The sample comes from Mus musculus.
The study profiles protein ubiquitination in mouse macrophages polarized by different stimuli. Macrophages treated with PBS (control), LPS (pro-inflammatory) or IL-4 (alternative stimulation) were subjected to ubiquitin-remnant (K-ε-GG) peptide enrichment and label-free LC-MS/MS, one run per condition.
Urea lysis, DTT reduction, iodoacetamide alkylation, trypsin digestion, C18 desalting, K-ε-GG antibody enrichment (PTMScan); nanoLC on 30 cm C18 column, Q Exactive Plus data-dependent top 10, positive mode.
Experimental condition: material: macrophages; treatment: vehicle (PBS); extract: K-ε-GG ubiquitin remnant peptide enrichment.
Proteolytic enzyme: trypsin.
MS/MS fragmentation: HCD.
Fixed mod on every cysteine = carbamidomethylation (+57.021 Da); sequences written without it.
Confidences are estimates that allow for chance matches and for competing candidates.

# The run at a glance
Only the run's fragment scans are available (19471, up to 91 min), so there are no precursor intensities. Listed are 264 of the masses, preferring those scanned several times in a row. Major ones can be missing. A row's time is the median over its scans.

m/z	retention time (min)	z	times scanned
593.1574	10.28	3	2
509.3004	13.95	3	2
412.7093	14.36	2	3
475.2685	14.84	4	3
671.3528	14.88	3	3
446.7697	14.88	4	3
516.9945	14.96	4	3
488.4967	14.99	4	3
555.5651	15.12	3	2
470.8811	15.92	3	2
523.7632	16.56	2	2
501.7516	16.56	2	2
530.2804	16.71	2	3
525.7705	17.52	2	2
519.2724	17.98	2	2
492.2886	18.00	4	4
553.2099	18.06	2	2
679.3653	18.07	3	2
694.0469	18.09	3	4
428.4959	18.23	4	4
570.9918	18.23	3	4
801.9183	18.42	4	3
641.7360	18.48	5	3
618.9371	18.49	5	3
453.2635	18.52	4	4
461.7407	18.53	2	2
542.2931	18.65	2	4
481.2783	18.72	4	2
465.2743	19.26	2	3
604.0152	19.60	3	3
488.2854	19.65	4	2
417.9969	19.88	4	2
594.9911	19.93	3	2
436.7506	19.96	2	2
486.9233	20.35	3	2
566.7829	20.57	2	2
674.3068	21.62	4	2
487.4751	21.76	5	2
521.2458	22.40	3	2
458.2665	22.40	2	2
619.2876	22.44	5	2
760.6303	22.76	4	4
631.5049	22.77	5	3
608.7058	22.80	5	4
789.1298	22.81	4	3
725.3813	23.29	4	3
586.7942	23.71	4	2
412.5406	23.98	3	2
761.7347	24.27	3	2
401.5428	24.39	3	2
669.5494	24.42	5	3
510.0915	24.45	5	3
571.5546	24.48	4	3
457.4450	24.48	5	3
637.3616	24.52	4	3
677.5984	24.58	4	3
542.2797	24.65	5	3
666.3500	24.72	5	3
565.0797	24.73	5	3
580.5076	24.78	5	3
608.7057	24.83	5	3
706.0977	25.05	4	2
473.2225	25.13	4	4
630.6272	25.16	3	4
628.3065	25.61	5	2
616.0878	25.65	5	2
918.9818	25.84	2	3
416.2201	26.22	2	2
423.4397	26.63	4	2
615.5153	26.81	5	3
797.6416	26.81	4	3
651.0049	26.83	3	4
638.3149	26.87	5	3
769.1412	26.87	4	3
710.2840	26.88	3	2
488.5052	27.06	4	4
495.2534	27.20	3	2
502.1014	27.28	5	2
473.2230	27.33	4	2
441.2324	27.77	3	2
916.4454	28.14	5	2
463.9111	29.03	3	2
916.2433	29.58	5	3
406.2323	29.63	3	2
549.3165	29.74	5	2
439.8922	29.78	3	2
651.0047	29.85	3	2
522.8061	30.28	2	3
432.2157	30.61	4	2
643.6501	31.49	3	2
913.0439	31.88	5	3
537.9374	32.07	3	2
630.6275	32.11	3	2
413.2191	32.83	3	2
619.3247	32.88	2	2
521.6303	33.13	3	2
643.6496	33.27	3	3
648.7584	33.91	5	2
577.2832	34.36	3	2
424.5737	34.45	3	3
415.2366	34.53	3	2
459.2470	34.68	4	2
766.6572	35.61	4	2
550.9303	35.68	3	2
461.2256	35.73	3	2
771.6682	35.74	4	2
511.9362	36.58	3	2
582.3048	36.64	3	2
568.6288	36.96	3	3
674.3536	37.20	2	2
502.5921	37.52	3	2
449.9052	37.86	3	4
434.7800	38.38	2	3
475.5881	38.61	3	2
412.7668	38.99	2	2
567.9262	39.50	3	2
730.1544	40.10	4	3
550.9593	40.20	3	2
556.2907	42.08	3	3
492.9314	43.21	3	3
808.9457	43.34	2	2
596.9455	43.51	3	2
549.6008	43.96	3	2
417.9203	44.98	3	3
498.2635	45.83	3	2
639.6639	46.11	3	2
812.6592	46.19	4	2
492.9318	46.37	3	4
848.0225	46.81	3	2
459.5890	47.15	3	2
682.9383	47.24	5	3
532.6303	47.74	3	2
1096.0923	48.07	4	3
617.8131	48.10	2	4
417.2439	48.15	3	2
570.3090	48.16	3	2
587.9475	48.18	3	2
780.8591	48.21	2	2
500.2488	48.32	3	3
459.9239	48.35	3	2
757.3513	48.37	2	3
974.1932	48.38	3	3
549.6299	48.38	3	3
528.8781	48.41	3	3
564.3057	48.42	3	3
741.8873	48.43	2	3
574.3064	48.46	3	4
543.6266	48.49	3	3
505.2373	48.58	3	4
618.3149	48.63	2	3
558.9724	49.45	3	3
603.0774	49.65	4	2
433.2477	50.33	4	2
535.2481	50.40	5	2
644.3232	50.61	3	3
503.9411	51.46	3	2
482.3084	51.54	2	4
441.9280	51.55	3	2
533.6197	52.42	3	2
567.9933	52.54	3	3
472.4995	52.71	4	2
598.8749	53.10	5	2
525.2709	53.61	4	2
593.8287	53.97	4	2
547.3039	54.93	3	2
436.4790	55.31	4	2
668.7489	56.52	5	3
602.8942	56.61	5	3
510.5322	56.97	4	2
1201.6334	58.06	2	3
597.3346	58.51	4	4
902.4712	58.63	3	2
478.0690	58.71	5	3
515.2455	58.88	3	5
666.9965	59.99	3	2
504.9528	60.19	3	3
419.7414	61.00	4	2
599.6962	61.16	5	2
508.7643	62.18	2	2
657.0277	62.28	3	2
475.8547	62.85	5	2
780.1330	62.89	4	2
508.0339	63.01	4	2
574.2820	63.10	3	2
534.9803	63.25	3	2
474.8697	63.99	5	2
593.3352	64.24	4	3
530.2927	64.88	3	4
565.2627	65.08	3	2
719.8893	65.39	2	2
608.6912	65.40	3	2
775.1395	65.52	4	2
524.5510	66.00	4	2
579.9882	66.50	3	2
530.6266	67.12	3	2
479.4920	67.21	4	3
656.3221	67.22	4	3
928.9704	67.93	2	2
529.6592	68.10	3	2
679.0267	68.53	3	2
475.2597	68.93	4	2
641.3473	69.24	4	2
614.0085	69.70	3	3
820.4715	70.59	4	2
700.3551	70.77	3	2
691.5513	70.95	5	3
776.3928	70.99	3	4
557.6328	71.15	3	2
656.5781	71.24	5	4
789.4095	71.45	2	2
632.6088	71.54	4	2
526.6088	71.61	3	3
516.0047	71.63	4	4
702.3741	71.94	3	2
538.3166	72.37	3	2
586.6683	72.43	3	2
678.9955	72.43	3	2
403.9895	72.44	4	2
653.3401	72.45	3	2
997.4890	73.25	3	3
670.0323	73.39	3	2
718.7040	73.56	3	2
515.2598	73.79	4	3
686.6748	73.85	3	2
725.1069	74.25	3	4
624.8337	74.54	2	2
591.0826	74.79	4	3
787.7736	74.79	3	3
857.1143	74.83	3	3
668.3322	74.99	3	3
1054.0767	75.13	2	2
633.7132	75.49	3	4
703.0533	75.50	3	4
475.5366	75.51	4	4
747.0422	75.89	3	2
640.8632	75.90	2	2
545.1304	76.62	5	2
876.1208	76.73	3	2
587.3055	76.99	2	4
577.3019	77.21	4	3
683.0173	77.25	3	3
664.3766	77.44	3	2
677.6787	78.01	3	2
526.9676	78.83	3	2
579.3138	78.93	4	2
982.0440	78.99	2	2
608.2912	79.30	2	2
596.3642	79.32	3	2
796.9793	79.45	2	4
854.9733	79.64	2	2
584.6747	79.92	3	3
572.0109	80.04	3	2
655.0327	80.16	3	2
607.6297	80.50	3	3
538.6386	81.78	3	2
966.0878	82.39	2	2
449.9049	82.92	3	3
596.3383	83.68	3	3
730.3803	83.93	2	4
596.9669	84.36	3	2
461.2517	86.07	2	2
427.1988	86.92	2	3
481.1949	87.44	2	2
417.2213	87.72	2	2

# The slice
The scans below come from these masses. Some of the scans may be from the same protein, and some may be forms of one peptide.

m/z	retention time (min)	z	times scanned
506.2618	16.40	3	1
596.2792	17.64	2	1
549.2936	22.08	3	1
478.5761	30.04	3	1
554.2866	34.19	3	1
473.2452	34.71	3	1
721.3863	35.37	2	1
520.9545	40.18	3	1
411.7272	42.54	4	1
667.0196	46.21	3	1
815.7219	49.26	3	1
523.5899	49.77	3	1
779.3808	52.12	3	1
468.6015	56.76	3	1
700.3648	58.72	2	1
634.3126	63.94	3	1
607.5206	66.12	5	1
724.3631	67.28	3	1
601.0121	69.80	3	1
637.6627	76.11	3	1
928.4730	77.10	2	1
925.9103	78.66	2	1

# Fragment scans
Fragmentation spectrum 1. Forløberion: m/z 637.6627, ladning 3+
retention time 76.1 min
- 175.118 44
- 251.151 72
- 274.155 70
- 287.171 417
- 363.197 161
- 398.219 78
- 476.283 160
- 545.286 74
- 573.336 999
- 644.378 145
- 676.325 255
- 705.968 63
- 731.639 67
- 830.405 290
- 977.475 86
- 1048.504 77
Fragment annotation: none made
Interpretation: not identified

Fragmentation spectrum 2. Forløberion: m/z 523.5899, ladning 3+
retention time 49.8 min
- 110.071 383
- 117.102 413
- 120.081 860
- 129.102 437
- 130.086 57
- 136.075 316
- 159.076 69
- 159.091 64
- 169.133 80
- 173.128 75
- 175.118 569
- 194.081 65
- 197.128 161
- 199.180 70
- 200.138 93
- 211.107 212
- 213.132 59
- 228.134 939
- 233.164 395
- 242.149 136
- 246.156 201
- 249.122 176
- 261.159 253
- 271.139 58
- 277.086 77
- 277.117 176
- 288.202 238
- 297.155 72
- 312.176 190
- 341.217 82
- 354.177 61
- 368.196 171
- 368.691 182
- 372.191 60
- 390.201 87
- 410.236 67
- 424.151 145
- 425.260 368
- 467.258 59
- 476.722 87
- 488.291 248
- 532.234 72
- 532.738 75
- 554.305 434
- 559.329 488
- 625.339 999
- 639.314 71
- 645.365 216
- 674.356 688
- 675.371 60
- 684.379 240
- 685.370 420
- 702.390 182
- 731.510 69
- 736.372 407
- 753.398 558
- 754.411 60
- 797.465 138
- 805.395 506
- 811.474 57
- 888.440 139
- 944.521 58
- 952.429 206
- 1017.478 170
Fragment annotation:
y1	175.118
y2	246.156
y4	559.329
y5	674.356
y6	805.395
y7	952.429
y7 2+	476.722
b2	228.134
b3	341.217
y8-CH4SO	1017.478
y8-H2O 2+	532.234
b2-NH3	211.107
a2	200.138
internal-IFE-H2O	372.191
internal-IFE	390.201
internal-FEM(+15.99)	424.151
F immonium	120.081
y8-H2O 2+ iso1	532.738
Interpretation: VQIFEM(+15.99)MDAK(+114.04)AR
Chance of being right: 0.95

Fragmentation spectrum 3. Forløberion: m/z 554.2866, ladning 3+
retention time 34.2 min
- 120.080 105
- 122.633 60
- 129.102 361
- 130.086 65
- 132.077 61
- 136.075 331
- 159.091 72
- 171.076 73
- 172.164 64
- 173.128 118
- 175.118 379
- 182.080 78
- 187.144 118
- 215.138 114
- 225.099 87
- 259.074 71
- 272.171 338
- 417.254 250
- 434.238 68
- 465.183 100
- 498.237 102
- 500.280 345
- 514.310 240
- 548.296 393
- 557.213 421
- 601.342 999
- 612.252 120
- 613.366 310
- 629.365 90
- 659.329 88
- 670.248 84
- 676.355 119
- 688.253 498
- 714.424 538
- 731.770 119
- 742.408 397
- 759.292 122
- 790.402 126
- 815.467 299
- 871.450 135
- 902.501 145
Fragment annotation:
y1	175.118
y2	417.254
y3	548.296
y4	676.355
y5	790.402
b4	500.280
b5	613.366
b6	742.408
b7	871.450
y4-NH3	659.329
Interpretation: TRLELEENQMK(+114.04)R
Chance of being right: 0.99

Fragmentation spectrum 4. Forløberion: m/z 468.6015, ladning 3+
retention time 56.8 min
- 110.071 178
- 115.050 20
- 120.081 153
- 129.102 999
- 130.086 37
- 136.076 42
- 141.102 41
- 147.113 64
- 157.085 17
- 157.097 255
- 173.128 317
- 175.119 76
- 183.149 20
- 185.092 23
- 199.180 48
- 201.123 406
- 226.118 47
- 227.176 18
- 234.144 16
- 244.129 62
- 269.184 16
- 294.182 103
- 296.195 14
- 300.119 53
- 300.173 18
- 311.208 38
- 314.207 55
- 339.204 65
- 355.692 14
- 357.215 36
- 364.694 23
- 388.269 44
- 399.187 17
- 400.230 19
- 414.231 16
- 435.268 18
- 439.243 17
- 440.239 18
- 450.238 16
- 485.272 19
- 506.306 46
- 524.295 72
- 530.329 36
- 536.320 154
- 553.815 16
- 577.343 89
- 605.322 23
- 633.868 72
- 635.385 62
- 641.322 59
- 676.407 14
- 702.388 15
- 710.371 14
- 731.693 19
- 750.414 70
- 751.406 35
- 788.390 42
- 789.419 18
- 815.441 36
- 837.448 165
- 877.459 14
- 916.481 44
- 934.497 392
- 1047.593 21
Fragment annotation:
y1	147.113
y2	294.182
y3	536.320
y4	635.385
y5	750.414
y6	837.448
y7	934.497
y8	1047.593
y8 2+	524.295
b2	157.097
b3	244.129
b4	357.215
y1-NH3	130.086
y7-H2O	916.481
b3-H2O	226.118
b4-H2O	339.204
b8-H2O	751.406
a2	129.102
internal-SL-CO	173.128
internal-PS	185.092
internal-LL-CO	199.180
internal-SL	201.123
internal-LL	227.176
internal-SLL-H2O	296.195
internal-PSD	300.119
internal-SLL	314.207
internal-PSDV	399.187
internal-PSDVK(+114.04)	641.322
internal-PSDVK(+114.04)F	788.390
F immonium	120.081
Interpretation: GVSLLPSDVK(+114.04)FK
Chance of being right: 0.99

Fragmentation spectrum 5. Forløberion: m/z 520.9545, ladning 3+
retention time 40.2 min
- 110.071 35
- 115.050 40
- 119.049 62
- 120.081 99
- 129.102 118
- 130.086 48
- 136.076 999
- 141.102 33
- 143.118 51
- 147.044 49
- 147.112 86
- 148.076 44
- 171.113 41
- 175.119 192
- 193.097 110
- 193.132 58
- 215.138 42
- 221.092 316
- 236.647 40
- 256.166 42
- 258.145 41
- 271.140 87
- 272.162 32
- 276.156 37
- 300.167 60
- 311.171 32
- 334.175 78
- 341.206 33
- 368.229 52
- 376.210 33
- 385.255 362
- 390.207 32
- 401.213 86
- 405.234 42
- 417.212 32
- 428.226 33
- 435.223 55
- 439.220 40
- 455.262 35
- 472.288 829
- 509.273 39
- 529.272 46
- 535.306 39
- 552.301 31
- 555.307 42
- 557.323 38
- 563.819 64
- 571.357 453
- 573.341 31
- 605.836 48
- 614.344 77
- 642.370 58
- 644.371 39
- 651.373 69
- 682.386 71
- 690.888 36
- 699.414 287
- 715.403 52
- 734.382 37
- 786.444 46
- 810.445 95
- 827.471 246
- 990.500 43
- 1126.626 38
Fragment annotation:
y1	175.119
y3	385.255
y3 2+	193.132
y4	472.288
y4 2+	236.647
y5	571.357
y6	699.414
y7	827.471
y8 2+	535.306
y9	1126.626
y9 2+	563.819
y10 2+	614.344
b2	221.092
b3	334.175
b4	435.223
b6	734.382
b8	990.500
y3-NH3	368.229
y4-NH3	455.262
y6-NH3	682.386
y6-H2O 2+	341.206
y7-NH3	810.445
y7-H2O 2+	405.234
y9-NH3 2+	555.307
y10-NH3 2+	605.836
y12-NH3 2+	690.888
b4-H2O	417.212
a2	193.097
internal-GL-CO	143.118
internal-GL	171.113
internal-LT	215.138
internal-GLT	272.162
internal-GK(+114.04)	300.167
internal-TGK(+114.04)	401.213
internal-GK(+114.04)Q	428.226
internal-TGK(+114.04)Q	529.272
Y immonium	136.076
Interpretation: YGLTGK(+114.04)QQVSPIR
Chance of being right: 0.99

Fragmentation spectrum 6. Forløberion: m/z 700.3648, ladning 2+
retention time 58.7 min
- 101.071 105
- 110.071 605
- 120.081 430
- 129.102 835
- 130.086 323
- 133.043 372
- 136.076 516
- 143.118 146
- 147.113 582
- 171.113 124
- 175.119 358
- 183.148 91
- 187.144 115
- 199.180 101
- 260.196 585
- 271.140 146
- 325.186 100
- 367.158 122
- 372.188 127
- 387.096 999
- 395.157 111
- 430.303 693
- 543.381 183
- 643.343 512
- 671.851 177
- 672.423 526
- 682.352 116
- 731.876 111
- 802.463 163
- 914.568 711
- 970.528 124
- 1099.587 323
Fragment annotation:
y1	147.113
y2	260.196
y4	430.303
y5	543.381
y6	672.423
y7	914.568
b3	387.096
y1-H2O	129.102
y1-NH3	130.086
internal-IG-CO	143.118
internal-IG	171.113
internal-K(+114.04)E	372.188
Q immonium	101.071
C(cam) immonium	133.043
Interpretation: (-17.03)-QDCVK(+114.04)EIGLLK
Chance of being right: 0.99

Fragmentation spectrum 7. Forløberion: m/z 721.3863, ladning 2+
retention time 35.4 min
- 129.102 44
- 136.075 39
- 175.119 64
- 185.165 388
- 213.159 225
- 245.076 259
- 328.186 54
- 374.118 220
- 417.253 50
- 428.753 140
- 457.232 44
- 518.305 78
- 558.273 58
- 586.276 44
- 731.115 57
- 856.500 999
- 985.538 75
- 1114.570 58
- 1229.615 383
Fragment annotation:
y1	175.119
y2	417.253
y3	518.305
y6	856.500
y6 2+	428.753
y7	985.538
y8	1114.570
y9	1229.615
b2	213.159
b3	328.186
b4	457.232
b5	586.276
a2	185.165
a5	558.273
internal-DE	245.076
internal-DEE	374.118
Interpretation: LVDEEPQLTK(+114.04)R
Chance of being right: 0.99

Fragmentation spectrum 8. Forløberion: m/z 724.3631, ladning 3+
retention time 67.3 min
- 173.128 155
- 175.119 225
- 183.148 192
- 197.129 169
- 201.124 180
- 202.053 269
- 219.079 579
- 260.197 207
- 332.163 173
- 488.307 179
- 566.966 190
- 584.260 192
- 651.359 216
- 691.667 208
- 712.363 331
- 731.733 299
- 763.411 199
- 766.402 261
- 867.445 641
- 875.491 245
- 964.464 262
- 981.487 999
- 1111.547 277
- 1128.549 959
Fragment annotation:
y2	260.197
y4	488.307
y6	766.402
y7	867.445
y8	981.487
y9	1128.549
b2	219.079
b3	332.163
y8-NH3	964.464
b6-CH4SO	712.363
Interpretation: AM(+15.99)LK(+114.04)DSGPLFNTDYDILK
Chance of being right: 0.99

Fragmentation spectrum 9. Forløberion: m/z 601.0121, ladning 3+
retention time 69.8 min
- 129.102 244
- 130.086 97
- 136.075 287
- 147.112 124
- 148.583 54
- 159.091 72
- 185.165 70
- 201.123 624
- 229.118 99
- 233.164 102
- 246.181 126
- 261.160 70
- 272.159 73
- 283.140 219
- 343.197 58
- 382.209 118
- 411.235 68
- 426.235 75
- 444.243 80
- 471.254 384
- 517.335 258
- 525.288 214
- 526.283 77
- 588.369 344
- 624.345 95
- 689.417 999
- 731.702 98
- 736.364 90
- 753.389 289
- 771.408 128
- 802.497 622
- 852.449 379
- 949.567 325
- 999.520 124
Fragment annotation:
y1	147.112
y2	246.181
y5	517.335
y6	588.369
y7	689.417
y8	802.497
y9	949.567
b2	229.118
b3	471.254
b6	753.389
b7	852.449
b8	999.520
y1-H2O	129.102
y1-NH3	130.086
b6-NH3	736.364
a2	201.123
internal-FI-CO	233.164
internal-FI	261.160
internal-TGI	272.159
internal-PAN	283.140
internal-ATGI	343.197
internal-PANV	382.209
internal-K(+114.04)PA	411.235
Interpretation: DIK(+114.04)PANVFITATGIVK
Chance of being right: 0.99

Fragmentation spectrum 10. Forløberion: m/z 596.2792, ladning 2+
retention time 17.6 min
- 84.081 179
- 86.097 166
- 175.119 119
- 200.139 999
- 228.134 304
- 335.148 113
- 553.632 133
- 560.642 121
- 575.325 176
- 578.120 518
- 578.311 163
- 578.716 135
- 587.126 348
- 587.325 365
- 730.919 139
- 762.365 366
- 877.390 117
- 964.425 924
Fragment annotation:
y1	175.119
y2	335.148
y5	762.365
y6	877.390
y7	964.425
b2	228.134
a2	200.139
L/I immonium	86.097
Interpretation: NLSDGQK(+114.04)CR
Chance of being right: 0.99

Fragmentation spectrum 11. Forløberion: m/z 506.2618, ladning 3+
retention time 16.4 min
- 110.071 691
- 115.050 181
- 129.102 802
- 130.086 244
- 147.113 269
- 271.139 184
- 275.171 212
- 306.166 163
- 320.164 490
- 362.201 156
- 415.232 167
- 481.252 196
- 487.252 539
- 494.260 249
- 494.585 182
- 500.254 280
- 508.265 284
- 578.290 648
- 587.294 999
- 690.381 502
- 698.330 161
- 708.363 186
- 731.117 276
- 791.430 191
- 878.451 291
Fragment annotation:
y1	147.113
y2	275.171
y3	362.201
y6	690.381
y7	791.430
y8	878.451
y9 2+	508.265
y11 2+	587.294
y12 2+	708.363
b3	415.232
b5 2+	320.164
b10 2+	578.290
y1-H2O	129.102
y1-NH3	130.086
parent-H2O 3+	500.254
H immonium	110.071
Interpretation: TK(+114.04)ASHSTSQLSQK
Chance of being right: 0.99

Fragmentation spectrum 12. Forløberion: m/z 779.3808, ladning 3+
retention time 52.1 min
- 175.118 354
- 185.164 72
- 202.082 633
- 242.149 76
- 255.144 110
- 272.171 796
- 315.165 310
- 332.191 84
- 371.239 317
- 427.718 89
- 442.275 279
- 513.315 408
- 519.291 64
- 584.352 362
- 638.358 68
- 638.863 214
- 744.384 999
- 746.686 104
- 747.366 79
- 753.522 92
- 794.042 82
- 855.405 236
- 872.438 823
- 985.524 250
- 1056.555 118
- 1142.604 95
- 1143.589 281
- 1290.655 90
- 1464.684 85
Fragment annotation:
y1	175.118
y2	272.171
y3	371.239
y4	442.275
y5	513.315
y6	584.352
y7	744.384
y8	872.438
y9	985.524
y10	1056.555
y11	1143.589
y12	1290.655
b2	202.082
b3	315.165
b12	1464.684
y2-NH3	255.144
y8-NH3	855.405
internal-LQ	242.149
Interpretation: SNLQNCSK(+114.04)FSAIQCAAAVPR
Chance of being right: 0.99

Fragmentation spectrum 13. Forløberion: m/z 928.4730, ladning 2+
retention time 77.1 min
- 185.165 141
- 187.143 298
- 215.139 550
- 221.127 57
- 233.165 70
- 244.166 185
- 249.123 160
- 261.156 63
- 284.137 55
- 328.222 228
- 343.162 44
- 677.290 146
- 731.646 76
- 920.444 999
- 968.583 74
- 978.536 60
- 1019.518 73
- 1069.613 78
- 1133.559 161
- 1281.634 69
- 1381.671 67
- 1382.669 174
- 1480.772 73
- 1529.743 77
Fragment annotation: none made
Interpretation: unassigned

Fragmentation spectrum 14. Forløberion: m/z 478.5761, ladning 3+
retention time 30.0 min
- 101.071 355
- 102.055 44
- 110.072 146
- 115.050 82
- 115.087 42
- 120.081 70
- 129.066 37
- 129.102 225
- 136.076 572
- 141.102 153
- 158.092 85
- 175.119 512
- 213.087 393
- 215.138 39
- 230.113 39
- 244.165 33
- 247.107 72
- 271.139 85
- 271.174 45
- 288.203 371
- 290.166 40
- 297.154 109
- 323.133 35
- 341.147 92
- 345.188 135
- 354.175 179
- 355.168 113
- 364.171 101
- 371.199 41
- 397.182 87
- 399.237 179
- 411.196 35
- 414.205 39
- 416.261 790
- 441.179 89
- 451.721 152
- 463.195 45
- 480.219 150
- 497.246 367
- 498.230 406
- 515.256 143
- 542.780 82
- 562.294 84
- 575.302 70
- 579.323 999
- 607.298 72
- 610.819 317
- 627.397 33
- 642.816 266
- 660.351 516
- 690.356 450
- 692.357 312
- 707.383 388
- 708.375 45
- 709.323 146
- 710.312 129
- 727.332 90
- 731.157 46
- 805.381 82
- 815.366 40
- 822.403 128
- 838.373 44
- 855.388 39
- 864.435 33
Fragment annotation:
y1	175.119
y2	288.203
y3	416.261
y4	579.323
y4 2+	290.166
y5	707.383
y6	822.403
b2	371.199
b4	515.256
b6	727.332
b6 2+	364.171
b7	855.388
y1-NH3	158.092
y2-NH3	271.174
y3-NH3	399.237
y4-NH3	562.294
y5-NH3	690.356
y6-NH3	805.381
y7-NH3 2+	451.721
b2-NH3	354.175
b3-NH3	411.196
b4-H2O	497.246
b4-NH3	498.230
b6-H2O	709.323
b6-NH3	710.312
b6-H2O 2+	355.168
b7-NH3	838.373
a1	101.071
internal-PD	213.087
internal-PDQ	341.147
Y immonium	136.076
Interpretation: QK(+114.04)GSPDQYQLR
Chance of being right: 0.99

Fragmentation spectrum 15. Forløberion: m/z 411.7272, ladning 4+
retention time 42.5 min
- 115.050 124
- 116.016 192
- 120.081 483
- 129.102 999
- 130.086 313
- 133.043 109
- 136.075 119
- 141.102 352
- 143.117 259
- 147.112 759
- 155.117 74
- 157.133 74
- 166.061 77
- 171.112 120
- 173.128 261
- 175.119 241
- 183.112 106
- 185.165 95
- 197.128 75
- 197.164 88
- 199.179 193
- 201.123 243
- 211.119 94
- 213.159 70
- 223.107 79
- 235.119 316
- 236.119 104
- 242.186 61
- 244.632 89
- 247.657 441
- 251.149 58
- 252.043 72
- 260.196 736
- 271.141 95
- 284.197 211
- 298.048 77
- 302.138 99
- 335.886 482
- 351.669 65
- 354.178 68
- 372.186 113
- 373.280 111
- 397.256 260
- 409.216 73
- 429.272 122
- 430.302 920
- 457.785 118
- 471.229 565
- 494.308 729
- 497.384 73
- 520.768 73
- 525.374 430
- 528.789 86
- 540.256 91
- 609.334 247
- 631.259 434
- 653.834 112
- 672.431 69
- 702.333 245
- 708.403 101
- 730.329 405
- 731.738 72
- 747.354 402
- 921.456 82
Against scan 6, the neutral mass is about 244.16 Da heavier. Shared peaks include that scan's y1, y2, y4 and y6. Moved by the same mass: scan 6's b3 to 631.259 (b5 here).
Fragment annotation:
y1	147.112
y2	260.196
y3	373.280
y4	430.302
y6	672.431
y7 2+	457.785
b4	471.229
b4 2+	236.119
b5	631.259
b6	730.329
y1-H2O	129.102
y1-NH3	130.086
y2-H2O	242.186
b2-NH3	211.119
a6	702.333
internal-IGL	284.197
C(cam) immonium	133.043
Interpretation: ARQDCVK(+114.04)EIGLLK
Chance of being right: 0.99

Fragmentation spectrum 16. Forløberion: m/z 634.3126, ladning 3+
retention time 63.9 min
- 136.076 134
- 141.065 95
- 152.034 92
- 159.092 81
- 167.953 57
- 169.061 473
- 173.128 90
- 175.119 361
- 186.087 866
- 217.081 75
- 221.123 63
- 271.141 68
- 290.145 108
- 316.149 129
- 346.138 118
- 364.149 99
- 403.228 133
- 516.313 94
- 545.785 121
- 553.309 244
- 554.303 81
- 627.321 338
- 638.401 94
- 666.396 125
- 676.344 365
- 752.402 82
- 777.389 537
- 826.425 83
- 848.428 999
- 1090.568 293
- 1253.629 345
Fragment annotation:
y1	175.119
y2	290.145
y3	403.228
y4	516.313
y5	676.344
y6	777.389
y7	848.428
y8	1090.568
y8 2+	545.785
y9	1253.629
y9 2+	627.321
b2	186.087
b2-NH3	169.061
internal-SE	217.081
internal-SEV	316.149
internal-FSE-H2O	346.138
internal-FSE	364.149
Y immonium	136.076
Interpretation: GQFSEVYK(+114.04)ATCLLDR
Chance of being right: 0.99

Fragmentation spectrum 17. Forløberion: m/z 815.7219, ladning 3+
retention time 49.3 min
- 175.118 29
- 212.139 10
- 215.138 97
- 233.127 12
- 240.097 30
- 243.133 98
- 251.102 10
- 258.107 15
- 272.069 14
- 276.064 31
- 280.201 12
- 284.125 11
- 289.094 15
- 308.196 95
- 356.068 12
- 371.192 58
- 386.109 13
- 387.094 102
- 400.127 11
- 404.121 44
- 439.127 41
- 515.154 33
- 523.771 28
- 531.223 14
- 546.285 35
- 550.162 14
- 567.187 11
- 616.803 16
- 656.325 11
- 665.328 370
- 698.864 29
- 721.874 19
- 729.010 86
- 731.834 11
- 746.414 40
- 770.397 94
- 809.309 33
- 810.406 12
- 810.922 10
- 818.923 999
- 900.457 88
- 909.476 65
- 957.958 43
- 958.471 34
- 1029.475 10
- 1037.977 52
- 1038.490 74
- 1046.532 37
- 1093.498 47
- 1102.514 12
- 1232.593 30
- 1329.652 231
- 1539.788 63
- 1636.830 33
Fragment annotation:
y1	175.118
y5	746.414
y6	909.476
y7	1046.532
y7 2+	523.771
y9	1232.593
y9 2+	616.803
y10	1329.652
y10 2+	665.328
y11 2+	721.874
y12	1539.788
y12 2+	770.397
y13	1636.830
y13 2+	818.923
y14 2+	900.457
y15 2+	957.958
y16 2+	1037.977
b2	243.133
b3	371.192
b4	531.223
b6	809.309
y10-H2O 2+	656.325
y13-NH3 2+	810.406
y16-NH3 2+	1029.475
y17-NH3 2+	1093.498
a2	215.138
internal-EQ-H2O	240.097
internal-YS	251.102
internal-EQ	258.107
internal-CD	276.064
internal-PGE	284.125
internal-QC	289.094
internal-PPL	308.196
internal-QCD	404.121
internal-CDY	439.127
internal-QCDY	567.187
Interpretation: IEQCDYPPLPGEHYSEK(+114.04)LR
Chance of being right: 0.99

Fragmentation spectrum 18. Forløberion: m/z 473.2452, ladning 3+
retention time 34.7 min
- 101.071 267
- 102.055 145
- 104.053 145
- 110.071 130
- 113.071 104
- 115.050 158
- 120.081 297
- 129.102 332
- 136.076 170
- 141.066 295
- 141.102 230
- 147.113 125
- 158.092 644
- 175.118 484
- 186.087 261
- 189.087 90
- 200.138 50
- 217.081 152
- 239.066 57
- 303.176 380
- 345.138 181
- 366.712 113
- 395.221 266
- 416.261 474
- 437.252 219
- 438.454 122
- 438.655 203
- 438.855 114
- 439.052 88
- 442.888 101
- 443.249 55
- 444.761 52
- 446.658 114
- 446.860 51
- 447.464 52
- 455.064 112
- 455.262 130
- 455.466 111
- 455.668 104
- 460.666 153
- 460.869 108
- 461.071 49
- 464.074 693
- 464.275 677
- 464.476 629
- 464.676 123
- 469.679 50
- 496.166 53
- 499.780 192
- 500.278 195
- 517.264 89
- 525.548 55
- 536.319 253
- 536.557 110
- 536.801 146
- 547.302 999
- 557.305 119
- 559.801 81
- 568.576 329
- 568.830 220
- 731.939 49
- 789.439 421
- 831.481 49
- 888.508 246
Fragment annotation:
y1	175.118
y2	303.176
y3	416.261
y4	547.302
y5	789.439
y5 2+	395.221
y6	888.508
y6 2+	444.761
b2	186.087
y7-NH3 2+	500.278
a2	158.092
internal-SEQ	345.138
Q immonium	101.071
E immonium	102.055
M immonium	104.053
Interpretation: NASEQVK(+114.04)MLQR
Chance of being right: 0.99

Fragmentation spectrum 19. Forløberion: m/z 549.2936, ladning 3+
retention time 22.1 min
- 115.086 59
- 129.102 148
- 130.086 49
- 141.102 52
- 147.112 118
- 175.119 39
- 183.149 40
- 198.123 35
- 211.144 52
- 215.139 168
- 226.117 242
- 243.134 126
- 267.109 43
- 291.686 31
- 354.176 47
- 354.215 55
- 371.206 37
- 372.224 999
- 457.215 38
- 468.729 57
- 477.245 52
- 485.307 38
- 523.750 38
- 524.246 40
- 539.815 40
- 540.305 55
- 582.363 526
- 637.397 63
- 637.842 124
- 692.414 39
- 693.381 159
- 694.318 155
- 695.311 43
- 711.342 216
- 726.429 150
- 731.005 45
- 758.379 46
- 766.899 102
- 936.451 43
Fragment annotation:
y1	147.112
y3	372.224
y4	485.307
y5	582.363
y5 2+	291.686
y10 2+	637.842
y12 2+	766.899
b2	243.134
b6	694.318
b7	936.451
b7 2+	468.729
y1-H2O	129.102
y1-NH3	130.086
y3-H2O	354.215
y6-NH3	693.381
y12-NH3 2+	758.379
b8-H2O 2+	523.750
b8-NH3 2+	524.246
a2	215.139
internal-PL-CO	183.149
internal-QP-CO	198.123
internal-PL	211.144
internal-QP	226.117
internal-EH	267.109
internal-K(+114.04)Q	371.206
Interpretation: IEEHNAK(+114.04)QPLPQK
Chance of being right: 0.99

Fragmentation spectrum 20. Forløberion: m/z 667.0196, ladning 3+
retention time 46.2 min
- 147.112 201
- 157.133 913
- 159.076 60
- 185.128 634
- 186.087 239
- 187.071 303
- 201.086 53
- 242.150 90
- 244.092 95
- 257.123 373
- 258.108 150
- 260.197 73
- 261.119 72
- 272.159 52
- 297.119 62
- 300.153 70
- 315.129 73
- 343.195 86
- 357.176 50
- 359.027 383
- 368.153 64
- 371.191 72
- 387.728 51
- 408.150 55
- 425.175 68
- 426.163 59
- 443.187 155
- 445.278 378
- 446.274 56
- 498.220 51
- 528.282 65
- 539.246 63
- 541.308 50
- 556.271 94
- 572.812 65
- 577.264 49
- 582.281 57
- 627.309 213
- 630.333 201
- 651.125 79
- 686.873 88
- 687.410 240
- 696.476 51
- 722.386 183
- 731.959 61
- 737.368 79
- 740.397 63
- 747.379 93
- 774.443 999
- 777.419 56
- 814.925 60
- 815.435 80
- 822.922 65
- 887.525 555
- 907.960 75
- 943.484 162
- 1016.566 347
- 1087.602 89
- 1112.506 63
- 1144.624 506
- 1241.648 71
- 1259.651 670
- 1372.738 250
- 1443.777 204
Fragment annotation:
y1	147.112
y2	260.197
y4	445.278
y5	687.410
y6	774.443
y6 2+	387.728
y7	887.525
y8	1016.566
y9	1087.602
y10	1144.624
y10 2+	572.812
y11	1259.651
y11 2+	630.333
y12	1372.738
y12 2+	686.873
y13	1443.777
y13 2+	722.386
y15 2+	814.925
y17 2+	907.960
y18 2+	943.484
b2	185.128
b3	242.150
b4	371.191
b6	556.271
b7	627.309
b8	740.397
b12	1112.506
y11-H2O	1241.648
y14-H2O 2+	777.419
b6-NH3	539.246
a2	157.133
a4	343.195
internal-GE-CO	159.076
internal-GQ	186.087
internal-GE	187.071
internal-AE	201.086
internal-GEG	244.092
internal-GQA	257.123
internal-AGE	258.108
internal-EGQ-H2O	297.119
internal-AID	300.153
internal-EGQ	315.129
internal-AIDG	357.176
internal-K(+114.04)GQL	541.308
Interpretation: LAGEGQAIDGAELSK(+114.04)GQLK
Chance of being right: 0.99

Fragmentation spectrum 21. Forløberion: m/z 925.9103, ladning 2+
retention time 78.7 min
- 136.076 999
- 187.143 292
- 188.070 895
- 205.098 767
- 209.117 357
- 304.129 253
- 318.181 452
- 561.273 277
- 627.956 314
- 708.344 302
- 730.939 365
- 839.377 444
Fragment annotation:
y1	205.098
y2	318.181
b4	561.273
b5	708.344
b6	839.377
Y immonium	136.076
Interpretation: K(+114.04)GNFFMGGSDGGYTIW
Chance of being right: 0.90

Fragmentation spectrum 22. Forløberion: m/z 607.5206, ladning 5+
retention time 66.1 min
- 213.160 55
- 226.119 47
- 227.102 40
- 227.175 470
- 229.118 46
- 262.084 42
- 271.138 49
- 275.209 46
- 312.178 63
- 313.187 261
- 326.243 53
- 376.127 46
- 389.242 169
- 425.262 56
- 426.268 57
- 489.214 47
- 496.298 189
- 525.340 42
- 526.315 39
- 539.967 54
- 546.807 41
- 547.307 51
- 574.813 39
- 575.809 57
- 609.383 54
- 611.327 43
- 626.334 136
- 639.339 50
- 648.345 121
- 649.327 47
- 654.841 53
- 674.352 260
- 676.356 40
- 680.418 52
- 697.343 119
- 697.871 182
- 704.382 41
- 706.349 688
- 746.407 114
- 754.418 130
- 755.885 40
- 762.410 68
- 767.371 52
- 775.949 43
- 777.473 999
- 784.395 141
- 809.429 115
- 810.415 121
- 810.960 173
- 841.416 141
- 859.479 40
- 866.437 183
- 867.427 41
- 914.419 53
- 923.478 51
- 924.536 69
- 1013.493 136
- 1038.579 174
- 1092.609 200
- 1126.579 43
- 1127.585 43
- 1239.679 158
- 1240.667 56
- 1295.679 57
Fragment annotation:
y2	275.209
y4	526.315
y6	810.415
y7	923.478
y9 2+	575.809
y10 2+	626.334
y11 2+	706.349
y12 2+	755.885
y13 2+	784.395
y14 2+	841.416
b2	227.175
b3	326.243
b8 2+	425.262
b10	1092.609
b10 2+	546.807
b11	1239.679
b14 2+	762.410
y6-CH4SO	746.407
y11-CH4SO 2+	674.352
y11-H2O 2+	697.343
b11-H2O 2+	611.327
internal-NGV	271.138
internal-CTN	376.127
internal-CTNI	489.214
b10 2+ iso1	547.307
Interpretation: ILVLVSHSQDFLNGVCTNIIHM(+15.99)HNKK
Chance of being right: 0.99

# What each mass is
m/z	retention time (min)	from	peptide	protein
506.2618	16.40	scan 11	TK(+114.04)ASHSTSQLSQK	Wdr37
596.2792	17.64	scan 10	NLSDGQK(+114.04)CR	Abcf2
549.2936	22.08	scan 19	IEEHNAK(+114.04)QPLPQK	Khk
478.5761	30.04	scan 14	QK(+114.04)GSPDQYQLR	Rnf168
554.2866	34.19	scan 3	TRLELEENQMK(+114.04)R	Abcf2
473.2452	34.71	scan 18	NASEQVK(+114.04)MLQR	Khk
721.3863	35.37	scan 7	LVDEEPQLTK(+114.04)R	Abcf2
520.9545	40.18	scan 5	YGLTGK(+114.04)QQVSPIR	Abcf2
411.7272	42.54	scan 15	ARQDCVK(+114.04)EIGLLK	Nek6
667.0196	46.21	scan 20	LAGEGQAIDGAELSK(+114.04)GQLK	Wdr37
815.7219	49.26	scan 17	IEQCDYPPLPGEHYSEK(+114.04)LR	Nek6
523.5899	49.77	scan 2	VQIFEM(+15.99)MDAK(+114.04)AR	Nek6
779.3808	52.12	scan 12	SNLQNCSK(+114.04)FSAIQCAAAVPR	Pold3
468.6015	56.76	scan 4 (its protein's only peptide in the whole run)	GVSLLPSDVK(+114.04)FK	Mov10 (rests on one peptide)
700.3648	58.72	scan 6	(-17.03)-QDCVK(+114.04)EIGLLK	Nek6
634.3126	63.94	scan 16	GQFSEVYK(+114.04)ATCLLDR	Nek6
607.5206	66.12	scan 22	ILVLVSHSQDFLNGVCTNIIHM(+15.99)HNKK	Abcf2
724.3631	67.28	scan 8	AM(+15.99)LK(+114.04)DSGPLFNTDYDILK	Pold3
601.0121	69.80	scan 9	DIK(+114.04)PANVFITATGIVK	Nek6
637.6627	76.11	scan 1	unassigned	-
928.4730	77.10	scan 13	unassigned	-
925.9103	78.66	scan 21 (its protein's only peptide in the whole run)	K(+114.04)GNFFMGGSDGGYTIW	Dazap2 (rests on one peptide)

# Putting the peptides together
- Scans 2, 6, 9, 15, 16 and 17: 6 peptides of Serine/threonine-protein kinase Nek6 (Nek6, Q9ES70). These scans cover residues 54-68, 76-98, 172-187 and 261-279 of its 313 residues.
- Scans 3, 5, 7, 10 and 22: 5 peptides of ATP-binding cassette sub-family F member 2 (Abcf2, Q99LE6). These scans cover residues 282-307, 321-332, 508-529 and 614-624 of its 628 residues.
- Scans 8 and 12: 2 peptides of DNA polymerase delta subunit 3 (Pold3, Q9EQ28). These scans cover residues 106-143 of its 462 residues.
- Scans 11 and 20: 2 peptides of WD repeat-containing protein 37 (Wdr37, Q8CBE3). These scans cover residues 90-121 of its 496 residues.
- Scans 18 and 19: 2 peptides of Ketohexokinase (Khk, P97328). These scans cover residues 142-165 of its 298 residues.